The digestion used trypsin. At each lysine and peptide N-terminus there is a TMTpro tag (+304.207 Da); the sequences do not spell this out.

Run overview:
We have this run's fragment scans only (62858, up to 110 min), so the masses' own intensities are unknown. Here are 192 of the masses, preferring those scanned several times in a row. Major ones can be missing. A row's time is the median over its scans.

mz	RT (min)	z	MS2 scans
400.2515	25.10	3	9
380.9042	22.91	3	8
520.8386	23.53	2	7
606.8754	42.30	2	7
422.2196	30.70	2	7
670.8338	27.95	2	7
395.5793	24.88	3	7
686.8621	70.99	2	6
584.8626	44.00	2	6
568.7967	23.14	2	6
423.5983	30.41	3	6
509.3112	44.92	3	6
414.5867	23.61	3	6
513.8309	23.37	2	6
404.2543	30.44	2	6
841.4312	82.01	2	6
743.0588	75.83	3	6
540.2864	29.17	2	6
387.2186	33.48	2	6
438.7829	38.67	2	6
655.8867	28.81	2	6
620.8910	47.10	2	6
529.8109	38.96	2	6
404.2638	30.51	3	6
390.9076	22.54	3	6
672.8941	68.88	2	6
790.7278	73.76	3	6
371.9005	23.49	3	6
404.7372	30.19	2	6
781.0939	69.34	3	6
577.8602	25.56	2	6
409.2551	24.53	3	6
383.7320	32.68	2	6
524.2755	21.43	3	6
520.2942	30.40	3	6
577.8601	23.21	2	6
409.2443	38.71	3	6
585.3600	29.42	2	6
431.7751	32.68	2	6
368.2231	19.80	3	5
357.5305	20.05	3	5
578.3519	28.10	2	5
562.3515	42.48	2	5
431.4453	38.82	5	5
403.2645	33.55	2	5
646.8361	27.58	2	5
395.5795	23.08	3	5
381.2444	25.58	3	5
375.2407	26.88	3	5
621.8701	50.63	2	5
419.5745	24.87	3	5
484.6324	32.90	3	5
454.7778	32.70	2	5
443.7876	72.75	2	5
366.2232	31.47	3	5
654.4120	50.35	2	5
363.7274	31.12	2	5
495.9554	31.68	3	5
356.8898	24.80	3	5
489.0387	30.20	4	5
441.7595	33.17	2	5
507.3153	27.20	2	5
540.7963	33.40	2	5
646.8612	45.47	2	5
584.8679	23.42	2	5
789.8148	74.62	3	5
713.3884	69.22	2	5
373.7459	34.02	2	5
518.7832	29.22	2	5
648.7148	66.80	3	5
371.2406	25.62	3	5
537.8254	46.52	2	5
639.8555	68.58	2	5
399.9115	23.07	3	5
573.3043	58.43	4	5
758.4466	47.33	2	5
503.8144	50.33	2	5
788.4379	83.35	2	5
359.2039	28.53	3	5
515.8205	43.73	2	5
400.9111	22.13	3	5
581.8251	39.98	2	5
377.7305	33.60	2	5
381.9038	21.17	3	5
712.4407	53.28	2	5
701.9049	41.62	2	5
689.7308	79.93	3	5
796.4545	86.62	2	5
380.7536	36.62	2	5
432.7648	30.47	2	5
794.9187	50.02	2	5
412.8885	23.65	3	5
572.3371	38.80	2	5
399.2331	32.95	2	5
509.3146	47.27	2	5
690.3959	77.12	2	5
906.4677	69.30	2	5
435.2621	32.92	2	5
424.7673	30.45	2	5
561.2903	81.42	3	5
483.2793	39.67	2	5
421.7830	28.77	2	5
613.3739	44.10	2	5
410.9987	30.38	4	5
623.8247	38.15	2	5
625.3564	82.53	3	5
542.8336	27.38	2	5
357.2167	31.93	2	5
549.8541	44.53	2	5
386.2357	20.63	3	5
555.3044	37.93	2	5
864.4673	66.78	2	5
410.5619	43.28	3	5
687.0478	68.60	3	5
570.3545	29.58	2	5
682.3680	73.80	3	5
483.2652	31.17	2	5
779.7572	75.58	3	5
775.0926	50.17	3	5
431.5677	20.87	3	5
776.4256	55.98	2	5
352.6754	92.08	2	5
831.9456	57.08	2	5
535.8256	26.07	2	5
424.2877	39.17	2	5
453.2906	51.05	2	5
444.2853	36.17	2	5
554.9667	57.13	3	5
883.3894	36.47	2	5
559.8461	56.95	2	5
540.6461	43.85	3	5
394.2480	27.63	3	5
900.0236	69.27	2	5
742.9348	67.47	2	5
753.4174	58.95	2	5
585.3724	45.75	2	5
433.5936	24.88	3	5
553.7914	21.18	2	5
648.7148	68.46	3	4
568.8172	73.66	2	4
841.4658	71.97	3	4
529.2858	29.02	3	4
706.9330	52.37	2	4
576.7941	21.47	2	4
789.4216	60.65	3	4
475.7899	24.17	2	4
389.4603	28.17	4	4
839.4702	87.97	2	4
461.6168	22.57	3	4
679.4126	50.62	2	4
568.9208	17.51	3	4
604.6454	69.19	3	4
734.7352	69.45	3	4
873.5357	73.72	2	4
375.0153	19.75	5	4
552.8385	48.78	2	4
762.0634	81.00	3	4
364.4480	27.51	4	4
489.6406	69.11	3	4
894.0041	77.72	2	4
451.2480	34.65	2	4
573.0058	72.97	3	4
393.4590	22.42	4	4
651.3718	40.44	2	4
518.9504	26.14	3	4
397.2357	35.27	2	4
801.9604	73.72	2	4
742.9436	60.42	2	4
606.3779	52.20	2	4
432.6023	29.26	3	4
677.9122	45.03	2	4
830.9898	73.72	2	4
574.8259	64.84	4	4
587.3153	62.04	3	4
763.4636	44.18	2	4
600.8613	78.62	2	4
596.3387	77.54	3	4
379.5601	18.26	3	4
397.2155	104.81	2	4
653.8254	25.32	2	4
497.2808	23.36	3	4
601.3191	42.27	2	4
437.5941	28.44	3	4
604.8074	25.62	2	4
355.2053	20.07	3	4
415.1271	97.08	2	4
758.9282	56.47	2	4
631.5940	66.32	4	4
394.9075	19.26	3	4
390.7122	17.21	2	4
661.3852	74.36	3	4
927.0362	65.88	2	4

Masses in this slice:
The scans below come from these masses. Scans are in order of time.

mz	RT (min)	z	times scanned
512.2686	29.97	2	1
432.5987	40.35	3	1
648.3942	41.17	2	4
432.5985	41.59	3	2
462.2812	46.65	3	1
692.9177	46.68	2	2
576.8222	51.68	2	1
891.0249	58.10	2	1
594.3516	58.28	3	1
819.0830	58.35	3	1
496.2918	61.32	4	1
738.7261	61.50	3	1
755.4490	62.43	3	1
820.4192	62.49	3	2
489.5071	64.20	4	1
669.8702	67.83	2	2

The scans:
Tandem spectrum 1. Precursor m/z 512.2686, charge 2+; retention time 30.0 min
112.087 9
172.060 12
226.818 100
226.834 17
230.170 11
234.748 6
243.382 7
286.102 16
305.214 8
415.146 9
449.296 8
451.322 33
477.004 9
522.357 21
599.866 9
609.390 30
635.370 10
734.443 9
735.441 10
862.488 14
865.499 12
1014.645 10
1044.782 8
What each peak is: no ion series assigned
Match: unknown

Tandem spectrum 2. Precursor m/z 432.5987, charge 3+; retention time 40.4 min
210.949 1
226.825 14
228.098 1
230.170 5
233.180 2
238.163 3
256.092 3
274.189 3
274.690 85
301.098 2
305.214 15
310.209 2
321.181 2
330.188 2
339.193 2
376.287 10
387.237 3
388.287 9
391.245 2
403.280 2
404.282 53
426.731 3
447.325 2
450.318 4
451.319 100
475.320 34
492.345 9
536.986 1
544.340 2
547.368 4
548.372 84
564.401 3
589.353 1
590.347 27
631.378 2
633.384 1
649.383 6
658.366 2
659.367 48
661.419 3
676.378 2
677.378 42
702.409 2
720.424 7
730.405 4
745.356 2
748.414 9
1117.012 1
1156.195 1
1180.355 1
What each peak is: 451.319 [y1 +K]; 548.372 [y2 +P]; 274.690 [y2^2]; 310.209 [y3^2 +A]; 404.282 [b1 +V]; 475.320 [b2 +A]; 590.347 [b3 +N(+0.98)]; 677.378 [b4 +S]; 748.414 [b5 +A]; 659.367 [b4-H2O]; 730.405 [b5-H2O]; 376.287 [a1]; 447.325 [a2]; 649.383 [a4]; 720.424 [a5]; 305.214 [whole tag]
Match: VAN(+0.98)SAPK (99%)

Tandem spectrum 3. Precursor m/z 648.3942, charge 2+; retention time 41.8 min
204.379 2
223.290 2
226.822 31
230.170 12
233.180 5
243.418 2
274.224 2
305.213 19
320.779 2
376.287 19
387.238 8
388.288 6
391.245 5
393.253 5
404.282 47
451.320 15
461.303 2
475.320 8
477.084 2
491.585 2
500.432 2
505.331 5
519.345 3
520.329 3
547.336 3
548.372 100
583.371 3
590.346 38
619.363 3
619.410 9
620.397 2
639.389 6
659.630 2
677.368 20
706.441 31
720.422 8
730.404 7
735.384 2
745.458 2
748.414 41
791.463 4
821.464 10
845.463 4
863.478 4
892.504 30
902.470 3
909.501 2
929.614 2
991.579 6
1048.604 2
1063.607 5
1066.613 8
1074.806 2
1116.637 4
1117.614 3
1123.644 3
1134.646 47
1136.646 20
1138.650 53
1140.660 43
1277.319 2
Same neutral mass as scan 2, at another charge. Recurring here: that scan's b1, b2, b3, b5, y1 and y2.
What each peak is: 451.320 [y1 +K]; 548.372 [y2 +P]; 619.410 [y3 +A]; 706.441 [y4 +S]; 821.464 [y5 +N(+0.98)]; 892.504 [y6 +A]; 404.282 [b1 +V]; 475.320 [b2 +A]; 590.346 [b3 +N(+0.98)]; 748.414 [b5 +SA]; 845.463 [b6 +P]; 730.404 [b5-H2O]; 376.287 [a1]; 720.422 [a5]; 639.389 [precursor-H2O^2]; 305.213 [whole tag]
Match: VAN(+0.98)SAPK (99%)

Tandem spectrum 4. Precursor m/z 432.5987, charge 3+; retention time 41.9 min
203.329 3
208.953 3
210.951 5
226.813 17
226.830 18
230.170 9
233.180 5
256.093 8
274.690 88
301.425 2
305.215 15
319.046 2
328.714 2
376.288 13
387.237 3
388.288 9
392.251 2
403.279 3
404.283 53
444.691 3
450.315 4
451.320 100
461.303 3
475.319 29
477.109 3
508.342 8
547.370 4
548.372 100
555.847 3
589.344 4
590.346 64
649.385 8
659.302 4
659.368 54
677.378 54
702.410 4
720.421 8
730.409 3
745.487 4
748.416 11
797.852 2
Same precursor as scan 2, but 2 min later. Shared peaks include that scan's b1, b2, b3, b4, b5, y1, y2 and y2^2.
What each peak is: 451.320 [y1 +K]; 548.372 [y2 +P]; 274.690 [y2^2]; 404.283 [b1 +V]; 475.319 [b2 +A]; 590.346 [b3 +N(+0.98)]; 677.378 [b4 +S]; 748.416 [b5 +A]; 659.368 [b4-H2O]; 730.409 [b5-H2O]; 376.288 [a1]; 649.385 [a4]; 720.421 [a5]; 305.215 [whole tag]
Match: VAN(+0.98)SAPK (99%)

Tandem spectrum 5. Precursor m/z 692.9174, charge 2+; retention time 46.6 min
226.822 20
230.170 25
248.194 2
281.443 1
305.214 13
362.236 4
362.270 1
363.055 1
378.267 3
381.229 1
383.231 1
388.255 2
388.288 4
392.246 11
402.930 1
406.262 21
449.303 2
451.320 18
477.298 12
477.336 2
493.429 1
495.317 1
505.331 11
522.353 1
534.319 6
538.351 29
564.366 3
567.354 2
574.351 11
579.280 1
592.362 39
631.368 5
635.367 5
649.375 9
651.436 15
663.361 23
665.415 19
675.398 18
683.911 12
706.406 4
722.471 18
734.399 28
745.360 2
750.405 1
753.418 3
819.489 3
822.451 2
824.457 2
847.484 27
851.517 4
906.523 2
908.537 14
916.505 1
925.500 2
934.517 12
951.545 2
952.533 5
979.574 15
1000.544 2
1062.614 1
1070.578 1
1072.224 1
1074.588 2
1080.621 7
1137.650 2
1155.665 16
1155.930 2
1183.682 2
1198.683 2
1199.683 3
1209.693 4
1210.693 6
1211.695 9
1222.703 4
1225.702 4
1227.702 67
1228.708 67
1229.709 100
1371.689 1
What each peak is: 451.320 [y1 +K]; 538.351 [y2 +S]; 651.436 [y3 +L]; 722.471 [y4 +A]; 851.517 [y5 +E]; 908.537 [y6 +G]; 979.574 [y7 +A]; 406.262 [b1 +T]; 477.298 [b2 +A]; 534.319 [b3 +G]; 663.361 [b4 +E]; 734.399 [b5 +A]; 847.484 [b6 +L]; 934.517 [b7 +S]; 916.505 [b7-H2O]; 378.267 [a1]; 449.303 [a2]; 635.367 [a4]; 706.406 [a5]; 819.489 [a6]; 906.523 [a7]; 683.911 [precursor-H2O^2]; 305.214 [whole tag]
Match: TAGEALSK (99%)

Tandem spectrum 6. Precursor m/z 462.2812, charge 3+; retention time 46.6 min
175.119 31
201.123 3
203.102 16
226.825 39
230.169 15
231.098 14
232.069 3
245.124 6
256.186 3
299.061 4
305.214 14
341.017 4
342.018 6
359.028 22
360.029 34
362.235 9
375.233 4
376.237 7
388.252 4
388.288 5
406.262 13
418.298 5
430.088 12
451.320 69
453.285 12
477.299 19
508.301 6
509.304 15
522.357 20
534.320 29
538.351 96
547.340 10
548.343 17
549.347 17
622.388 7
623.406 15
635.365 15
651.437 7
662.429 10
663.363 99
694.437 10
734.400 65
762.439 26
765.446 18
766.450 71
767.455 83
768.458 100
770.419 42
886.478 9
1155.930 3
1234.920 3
Same neutral mass as scan 5, at another charge and at about the same time. The peaks in common include scan 5's b1, b2, b3, b4, b5, y1, y2 and y3.
What each peak is: 451.320 [y1 +K]; 538.351 [y2 +S]; 651.437 [y3 +L]; 406.262 [b1 +T]; 477.299 [b2 +A]; 534.320 [b3 +G]; 663.363 [b4 +E]; 734.400 [b5 +A]; 635.365 [a4]; 305.214 [whole tag]
Match: TAGEALSK (99%)

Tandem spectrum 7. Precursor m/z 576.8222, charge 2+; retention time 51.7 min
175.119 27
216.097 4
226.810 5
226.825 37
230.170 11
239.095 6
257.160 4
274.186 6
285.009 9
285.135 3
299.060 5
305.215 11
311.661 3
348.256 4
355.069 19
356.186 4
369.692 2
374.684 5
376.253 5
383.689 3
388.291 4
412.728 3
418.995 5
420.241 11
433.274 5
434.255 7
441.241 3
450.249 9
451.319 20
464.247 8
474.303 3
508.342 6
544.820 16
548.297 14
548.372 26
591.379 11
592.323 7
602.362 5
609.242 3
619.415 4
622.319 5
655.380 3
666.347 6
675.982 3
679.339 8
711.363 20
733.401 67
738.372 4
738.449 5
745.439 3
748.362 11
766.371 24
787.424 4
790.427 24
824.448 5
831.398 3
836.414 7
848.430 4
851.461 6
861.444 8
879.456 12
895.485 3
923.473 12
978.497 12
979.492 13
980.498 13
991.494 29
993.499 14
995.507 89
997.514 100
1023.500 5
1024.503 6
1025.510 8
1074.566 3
What each peak is: 175.119 [y1 +R]; 274.186 [y2 +V]; 474.303 [y4 +SL]; 602.362 [y6 +AG]; 733.401 [y7 +M]; 420.241 [b1 +N(+0.98)]; 622.319 [b3 +MA]; 679.339 [b4 +G]; 766.371 [b5 +S]; 879.456 [b6 +L]; 257.160 [y2-NH3]; 748.362 [b5-H2O]; 861.444 [b6-H2O]; 738.372 [a5]; 851.461 [a6]; 216.097 [int(AGS)]; 305.215 [whole tag]
Match: N(+0.98)MAGSLVR (99%)

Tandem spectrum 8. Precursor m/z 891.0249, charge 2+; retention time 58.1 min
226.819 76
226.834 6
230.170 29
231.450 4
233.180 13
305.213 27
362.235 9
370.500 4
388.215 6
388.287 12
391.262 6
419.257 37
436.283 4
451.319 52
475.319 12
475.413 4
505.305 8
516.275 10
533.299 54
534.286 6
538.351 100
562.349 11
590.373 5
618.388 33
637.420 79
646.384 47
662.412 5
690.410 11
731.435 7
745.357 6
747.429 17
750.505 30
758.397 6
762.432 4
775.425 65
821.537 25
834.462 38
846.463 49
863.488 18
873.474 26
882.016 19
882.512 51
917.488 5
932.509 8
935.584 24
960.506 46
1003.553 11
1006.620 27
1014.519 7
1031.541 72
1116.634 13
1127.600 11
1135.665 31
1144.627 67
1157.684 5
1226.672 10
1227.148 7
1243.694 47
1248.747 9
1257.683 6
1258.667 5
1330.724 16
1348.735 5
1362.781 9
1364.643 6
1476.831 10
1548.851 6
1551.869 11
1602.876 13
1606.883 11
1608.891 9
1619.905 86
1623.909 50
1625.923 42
What each peak is: 451.319 [y1 +K]; 538.351 [y2 +S]; 637.420 [y3 +V]; 750.505 [y4 +I]; 821.537 [y5 +A]; 935.584 [y6 +N]; 1006.620 [y7 +A]; 1135.665 [y8 +E]; 1248.747 [y9 +I]; 1362.781 [y10 +N]; 419.257 [b1 +N]; 533.299 [b2 +N]; 646.384 [b3 +I]; 775.425 [b4 +E]; 846.463 [b5 +A]; 960.506 [b6 +N]; 1031.541 [b7 +A]; 1144.627 [b8 +I]; 1243.694 [b9 +V]; 1330.724 [b10 +S]; 516.275 [b2-NH3]; 758.397 [b4-NH3]; 1014.519 [b7-NH3]; 1127.600 [b8-NH3]; 1226.672 [b9-NH3]; 391.262 [a1]; 505.305 [a2]; 618.388 [a3]; 747.429 [a4]; 932.509 [a6]; 1003.553 [a7]; 1116.634 [a8]; 882.016 [precursor-H2O^2]; 882.512 [precursor-NH3^2]; 305.213 [whole tag]
Match: NNIEANAIVSK (99%)

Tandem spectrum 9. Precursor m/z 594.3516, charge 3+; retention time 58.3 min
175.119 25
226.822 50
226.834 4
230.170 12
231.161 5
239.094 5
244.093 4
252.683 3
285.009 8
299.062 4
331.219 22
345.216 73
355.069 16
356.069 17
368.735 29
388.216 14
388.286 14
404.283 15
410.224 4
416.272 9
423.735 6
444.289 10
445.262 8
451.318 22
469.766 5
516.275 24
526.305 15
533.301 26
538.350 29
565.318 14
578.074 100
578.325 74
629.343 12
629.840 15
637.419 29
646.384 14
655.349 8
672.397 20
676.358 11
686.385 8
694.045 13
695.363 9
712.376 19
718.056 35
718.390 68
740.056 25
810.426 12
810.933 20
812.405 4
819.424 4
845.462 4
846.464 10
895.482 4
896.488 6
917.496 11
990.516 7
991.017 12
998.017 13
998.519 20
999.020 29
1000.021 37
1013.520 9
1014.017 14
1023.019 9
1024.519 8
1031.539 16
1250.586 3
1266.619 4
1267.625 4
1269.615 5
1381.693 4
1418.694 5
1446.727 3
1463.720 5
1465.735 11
Same neutral mass as scan 8, in a different charge state and at about the same time. The peaks in common include scan 8's b2, b3, b5, b7, y1, y2 and y3.
What each peak is: 451.318 [y1 +K]; 538.350 [y2 +S]; 637.419 [y3 +V]; 533.301 [b2 +NN]; 646.384 [b3 +I]; 846.464 [b5 +EA]; 1031.539 [b7 +NA]; 516.275 [b2-NH3]; 1013.520 [b7-H2O]
Match: NNIEANAIVSK (90%)

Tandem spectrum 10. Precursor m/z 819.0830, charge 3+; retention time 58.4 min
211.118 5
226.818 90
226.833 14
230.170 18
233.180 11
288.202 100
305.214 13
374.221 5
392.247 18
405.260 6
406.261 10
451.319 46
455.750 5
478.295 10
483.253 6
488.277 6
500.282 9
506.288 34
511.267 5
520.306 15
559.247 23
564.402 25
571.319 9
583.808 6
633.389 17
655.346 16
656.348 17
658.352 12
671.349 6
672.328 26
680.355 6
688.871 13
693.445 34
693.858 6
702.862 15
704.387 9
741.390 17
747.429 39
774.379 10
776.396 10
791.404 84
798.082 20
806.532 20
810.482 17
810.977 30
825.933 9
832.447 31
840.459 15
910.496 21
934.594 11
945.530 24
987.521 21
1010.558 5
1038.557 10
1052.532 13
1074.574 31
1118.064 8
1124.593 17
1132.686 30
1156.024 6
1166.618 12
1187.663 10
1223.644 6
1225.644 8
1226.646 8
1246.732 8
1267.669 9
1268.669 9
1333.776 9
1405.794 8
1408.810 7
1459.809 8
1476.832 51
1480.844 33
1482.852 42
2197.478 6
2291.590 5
What each peak is: 288.202 [y2 +IR]; 500.282 [y4 +PD]; 571.319 [y5 +A]; 658.352 [y6 +S]; 406.261 [b1 +T]; 520.306 [b2 +N]; 633.389 [b3 +L]; 747.429 [b4 +N]; 910.496 [b5 +Y]; 1038.557 [b6 +Q]; 1166.618 [b7 +Q]; 1267.669 [b8 +T]; 702.862 [b9^2 +H]; 776.396 [b10^2 +F]; 825.933 [b11^2 +V]; 483.253 [y4-NH3]; 741.390 [y7-CH4SO]; 840.459 [y8-CH4SO]; 987.521 [y9-CH4SO]; 693.858 [b9-H2O^2]; 1010.558 [a6]; 305.214 [whole tag]; 1268.669 [b8 13C]
Match: TNLNYQQTHFVM(+15.99)SAPDIR (99%)

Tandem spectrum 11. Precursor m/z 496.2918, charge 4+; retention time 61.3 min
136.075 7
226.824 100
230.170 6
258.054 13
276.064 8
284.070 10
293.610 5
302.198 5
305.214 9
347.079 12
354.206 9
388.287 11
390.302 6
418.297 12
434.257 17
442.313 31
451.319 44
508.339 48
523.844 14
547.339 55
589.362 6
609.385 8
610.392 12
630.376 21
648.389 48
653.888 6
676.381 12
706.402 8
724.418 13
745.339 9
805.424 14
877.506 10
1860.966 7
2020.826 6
What each peak is: 451.319 [y1 +K]; 442.313 [y2^2 +K]; 523.844 [y3^2 +Y]; 589.362 [y4^2 +M]; 653.888 [y5^2 +E]; 434.257 [b1 +E]; 547.339 [b2 +L]; 676.381 [b3 +E]; 805.424 [b4 +E]; 648.389 [a3]; 136.075 [immonium Y]; 305.214 [whole tag]
Match: ELEEMYKK (99%)

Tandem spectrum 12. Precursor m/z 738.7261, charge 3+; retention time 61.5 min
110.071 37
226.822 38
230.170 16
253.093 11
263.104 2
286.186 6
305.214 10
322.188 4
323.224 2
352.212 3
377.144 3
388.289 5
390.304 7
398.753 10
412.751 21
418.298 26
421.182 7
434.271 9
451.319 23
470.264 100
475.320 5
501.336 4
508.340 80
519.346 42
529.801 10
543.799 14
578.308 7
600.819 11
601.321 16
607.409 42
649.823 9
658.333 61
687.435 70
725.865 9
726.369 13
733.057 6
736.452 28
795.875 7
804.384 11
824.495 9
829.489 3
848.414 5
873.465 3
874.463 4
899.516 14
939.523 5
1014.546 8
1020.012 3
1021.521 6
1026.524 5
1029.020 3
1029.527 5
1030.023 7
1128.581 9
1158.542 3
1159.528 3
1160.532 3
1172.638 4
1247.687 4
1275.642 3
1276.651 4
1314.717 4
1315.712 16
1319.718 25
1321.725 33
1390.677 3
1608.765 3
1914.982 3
What each peak is: 451.319 [y1 +K]; 508.340 [y2 +G]; 607.409 [y3 +V]; 736.452 [y4 +E]; 899.516 [y5 +Y]; 1014.546 [y6 +D]; 1128.581 [y7 +N]; 1275.642 [y8 +F]; 1390.677 [y9 +D]; 848.414 [y12^2 +PAH]; 418.298 [b1 +I]; 519.346 [b2 +T]; 687.435 [b4 +PA]; 824.495 [b5 +H]; 412.751 [b5^2]; 939.523 [b6 +D]; 470.264 [b6^2]; 543.799 [b7^2 +F]; 600.819 [b8^2 +N]; 658.333 [b9^2 +D]; 804.384 [b11^2 +YE]; 501.336 [b2-H2O]; 649.823 [b9-NH3^2]; 795.875 [b11-NH3^2]; 390.304 [a1]; 733.057 [precursor-NH3^3]; 253.093 [int(HD)]; 263.104 [int(DF)]; 377.144 [int(DFN)]; 421.182 [int(PAHD)]; 110.071 [immonium H]; 305.214 [whole tag]; 601.321 [b8^2 13C]; 1276.651 [y8 13C]
Match: ITPAHDFNDYEVGK (99%)

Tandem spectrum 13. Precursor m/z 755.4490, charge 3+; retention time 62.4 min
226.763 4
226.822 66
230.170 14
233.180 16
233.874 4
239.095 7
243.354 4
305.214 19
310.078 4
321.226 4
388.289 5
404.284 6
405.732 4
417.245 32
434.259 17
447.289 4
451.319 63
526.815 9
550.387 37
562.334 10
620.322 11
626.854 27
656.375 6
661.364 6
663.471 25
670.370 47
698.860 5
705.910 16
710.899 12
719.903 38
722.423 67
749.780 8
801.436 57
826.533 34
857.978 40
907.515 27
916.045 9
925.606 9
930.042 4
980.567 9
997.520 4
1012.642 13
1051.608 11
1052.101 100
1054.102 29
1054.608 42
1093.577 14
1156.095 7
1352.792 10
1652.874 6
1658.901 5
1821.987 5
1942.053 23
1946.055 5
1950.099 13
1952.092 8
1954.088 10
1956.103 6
What each peak is: 451.319 [y1 +K]; 550.387 [y2 +V]; 663.471 [y3 +L]; 826.533 [y4 +Y]; 925.606 [y5 +V]; 1012.642 [y6 +S]; 916.045 [y11^2]; 434.259 [b1 +E]; 620.322 [b3 +GE]; 526.815 [b4^2 +K]; 562.334 [b5^2 +A]; 626.854 [b6^2 +E]; 670.370 [b7^2 +S]; 719.903 [b8^2 +V]; 801.436 [b9^2 +Y]; 857.978 [b10^2 +L]; 907.515 [b11^2 +V]; 661.364 [b7-H2O^2]; 710.899 [b8-H2O^2]; 749.780 [precursor-NH3^3]; 305.214 [whole tag]
Match: EGEKAESVYLVK (99%)

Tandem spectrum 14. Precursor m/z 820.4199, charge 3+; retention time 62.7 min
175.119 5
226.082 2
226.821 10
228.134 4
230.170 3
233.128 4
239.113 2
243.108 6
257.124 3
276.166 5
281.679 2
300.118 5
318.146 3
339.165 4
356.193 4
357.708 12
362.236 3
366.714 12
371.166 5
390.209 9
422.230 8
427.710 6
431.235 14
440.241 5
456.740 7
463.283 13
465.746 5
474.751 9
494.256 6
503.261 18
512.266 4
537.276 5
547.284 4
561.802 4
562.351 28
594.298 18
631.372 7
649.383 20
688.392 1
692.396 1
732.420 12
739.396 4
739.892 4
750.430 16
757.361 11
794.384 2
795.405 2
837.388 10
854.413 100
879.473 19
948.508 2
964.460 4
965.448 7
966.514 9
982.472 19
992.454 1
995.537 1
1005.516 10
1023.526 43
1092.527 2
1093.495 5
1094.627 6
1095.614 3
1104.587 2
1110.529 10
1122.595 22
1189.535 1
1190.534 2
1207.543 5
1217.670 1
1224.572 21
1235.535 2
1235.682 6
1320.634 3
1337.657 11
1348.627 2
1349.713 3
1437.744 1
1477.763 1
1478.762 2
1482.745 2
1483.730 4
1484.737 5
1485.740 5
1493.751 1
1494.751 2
What each peak is: 175.119 [y1 +R]; 276.166 [y2 +T]; 390.209 [y3 +N]; 537.276 [y4 +F]; 594.298 [y5 +G]; 757.361 [y6 +Y]; 854.413 [y7 +P]; 427.710 [y7^2]; 982.472 [y8 +Q]; 1110.529 [y9 +Q]; 1224.572 [y10 +N]; 1337.657 [y11 +L]; 1493.751 [y13 +GV]; 362.236 [b1 +G]; 463.283 [b2 +T]; 562.351 [b3 +V]; 649.383 [b4 +S]; 750.430 [b5 +T]; 879.473 [b6 +E]; 1023.526 [b8 +SG]; 1122.595 [b9 +V]; 1235.682 [b10 +L]; 1349.713 [b11 +N]; 837.388 [y7-NH3]; 964.460 [y8-H2O]; 965.448 [y8-NH3]; 1092.527 [y9-H2O]; 1093.495 [y9-NH3]; 1207.543 [y10-NH3]; 1320.634 [y11-NH3]; 631.372 [b4-H2O]; 732.420 [b5-H2O]; 1005.516 [b8-H2O]; 1104.587 [b9-H2O]; 1217.670 [b10-H2O]; 995.537 [a8]; 228.134 [int(LN)]; 243.108 [int(NQ)]; 257.124 [int(QQ)]; 318.146 [int(PYG)]; 356.193 [int(LNQ)]; 371.166 [int(NQQ)]; 1494.751 [y13 13C]
Match: GTVSTESGVLNQQPYGFNTR (99%)

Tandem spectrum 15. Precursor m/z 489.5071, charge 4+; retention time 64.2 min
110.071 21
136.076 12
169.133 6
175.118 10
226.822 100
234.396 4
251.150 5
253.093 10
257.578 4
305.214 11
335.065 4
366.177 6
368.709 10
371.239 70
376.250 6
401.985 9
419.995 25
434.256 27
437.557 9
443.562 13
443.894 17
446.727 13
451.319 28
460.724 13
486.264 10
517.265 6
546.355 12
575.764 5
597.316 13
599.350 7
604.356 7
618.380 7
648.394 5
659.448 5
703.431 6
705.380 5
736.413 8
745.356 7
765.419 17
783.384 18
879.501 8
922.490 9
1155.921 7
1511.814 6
What each peak is: 175.118 [y1 +R]; 371.239 [y3 +PV]; 486.264 [y4 +D]; 599.350 [y5 +I]; 736.413 [y6 +H]; 368.709 [y6^2]; 922.490 [y7 +W]; 434.256 [b1 +E]; 597.316 [b2 +Y]; 783.384 [b4 +AD]; 460.724 [b5^2 +H]; 517.265 [b6^2 +I]; 366.177 [int(DHI)]; 110.071 [immonium H]; 136.076 [immonium Y]; 305.214 [whole tag]
Match: EYADHIWHIDPVR (99%)

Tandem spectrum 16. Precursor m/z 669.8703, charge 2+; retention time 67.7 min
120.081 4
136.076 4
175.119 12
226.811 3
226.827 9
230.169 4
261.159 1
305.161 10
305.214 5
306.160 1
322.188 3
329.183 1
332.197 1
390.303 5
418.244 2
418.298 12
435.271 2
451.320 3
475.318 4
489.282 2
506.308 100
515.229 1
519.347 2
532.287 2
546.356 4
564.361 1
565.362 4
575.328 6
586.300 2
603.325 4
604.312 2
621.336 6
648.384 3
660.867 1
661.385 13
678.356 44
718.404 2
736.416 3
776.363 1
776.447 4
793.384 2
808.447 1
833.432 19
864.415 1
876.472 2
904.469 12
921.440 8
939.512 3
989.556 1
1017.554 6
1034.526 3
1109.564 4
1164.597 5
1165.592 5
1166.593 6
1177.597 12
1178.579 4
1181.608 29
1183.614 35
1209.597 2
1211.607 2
What each peak is: 175.119 [y1 +R]; 322.188 [y2 +F]; 435.271 [y3 +L]; 506.308 [y4 +A]; 621.336 [y5 +N(+0.98)]; 678.356 [y6 +G]; 793.384 [y7 +D]; 864.415 [y8 +A]; 921.440 [y9 +G]; 418.298 [b1 +L]; 475.318 [b2 +G]; 546.356 [b3 +A]; 661.385 [b4 +D]; 718.404 [b5 +G]; 833.432 [b6 +N(+0.98)]; 904.469 [b7 +A]; 1017.554 [b8 +L]; 305.161 [y2-NH3]; 418.244 [y3-NH3]; 489.282 [y4-NH3]; 604.312 [y5-NH3]; 776.363 [y7-NH3]; 390.303 [a1]; 876.472 [a7]; 989.556 [a8]; 660.867 [precursor-H2O^2]; 261.159 [int(LF)]; 332.197 [int(ALF)]; 120.081 [immonium F]; 305.214 [whole tag]
Match: LGADGN(+0.98)ALFR (99%)

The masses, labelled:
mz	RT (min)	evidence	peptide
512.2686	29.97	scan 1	unassigned
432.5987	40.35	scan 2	VAN(+0.98)SAPK
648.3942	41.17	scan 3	VAN(+0.98)SAPK
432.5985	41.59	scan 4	VAN(+0.98)SAPK
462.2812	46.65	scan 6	TAGEALSK
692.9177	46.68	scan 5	TAGEALSK
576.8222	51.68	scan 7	N(+0.98)MAGSLVR
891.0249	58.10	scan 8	NNIEANAIVSK
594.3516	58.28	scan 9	NNIEANAIVSK
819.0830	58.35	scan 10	TNLNYQQTHFVM(+15.99)SAPDIR
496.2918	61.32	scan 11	ELEEMYKK
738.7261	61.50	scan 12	ITPAHDFNDYEVGK
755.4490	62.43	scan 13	EGEKAESVYLVK
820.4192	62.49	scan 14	GTVSTESGVLNQQPYGFNTR
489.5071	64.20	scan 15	EYADHIWHIDPVR
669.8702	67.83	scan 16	LGADGN(+0.98)ALFR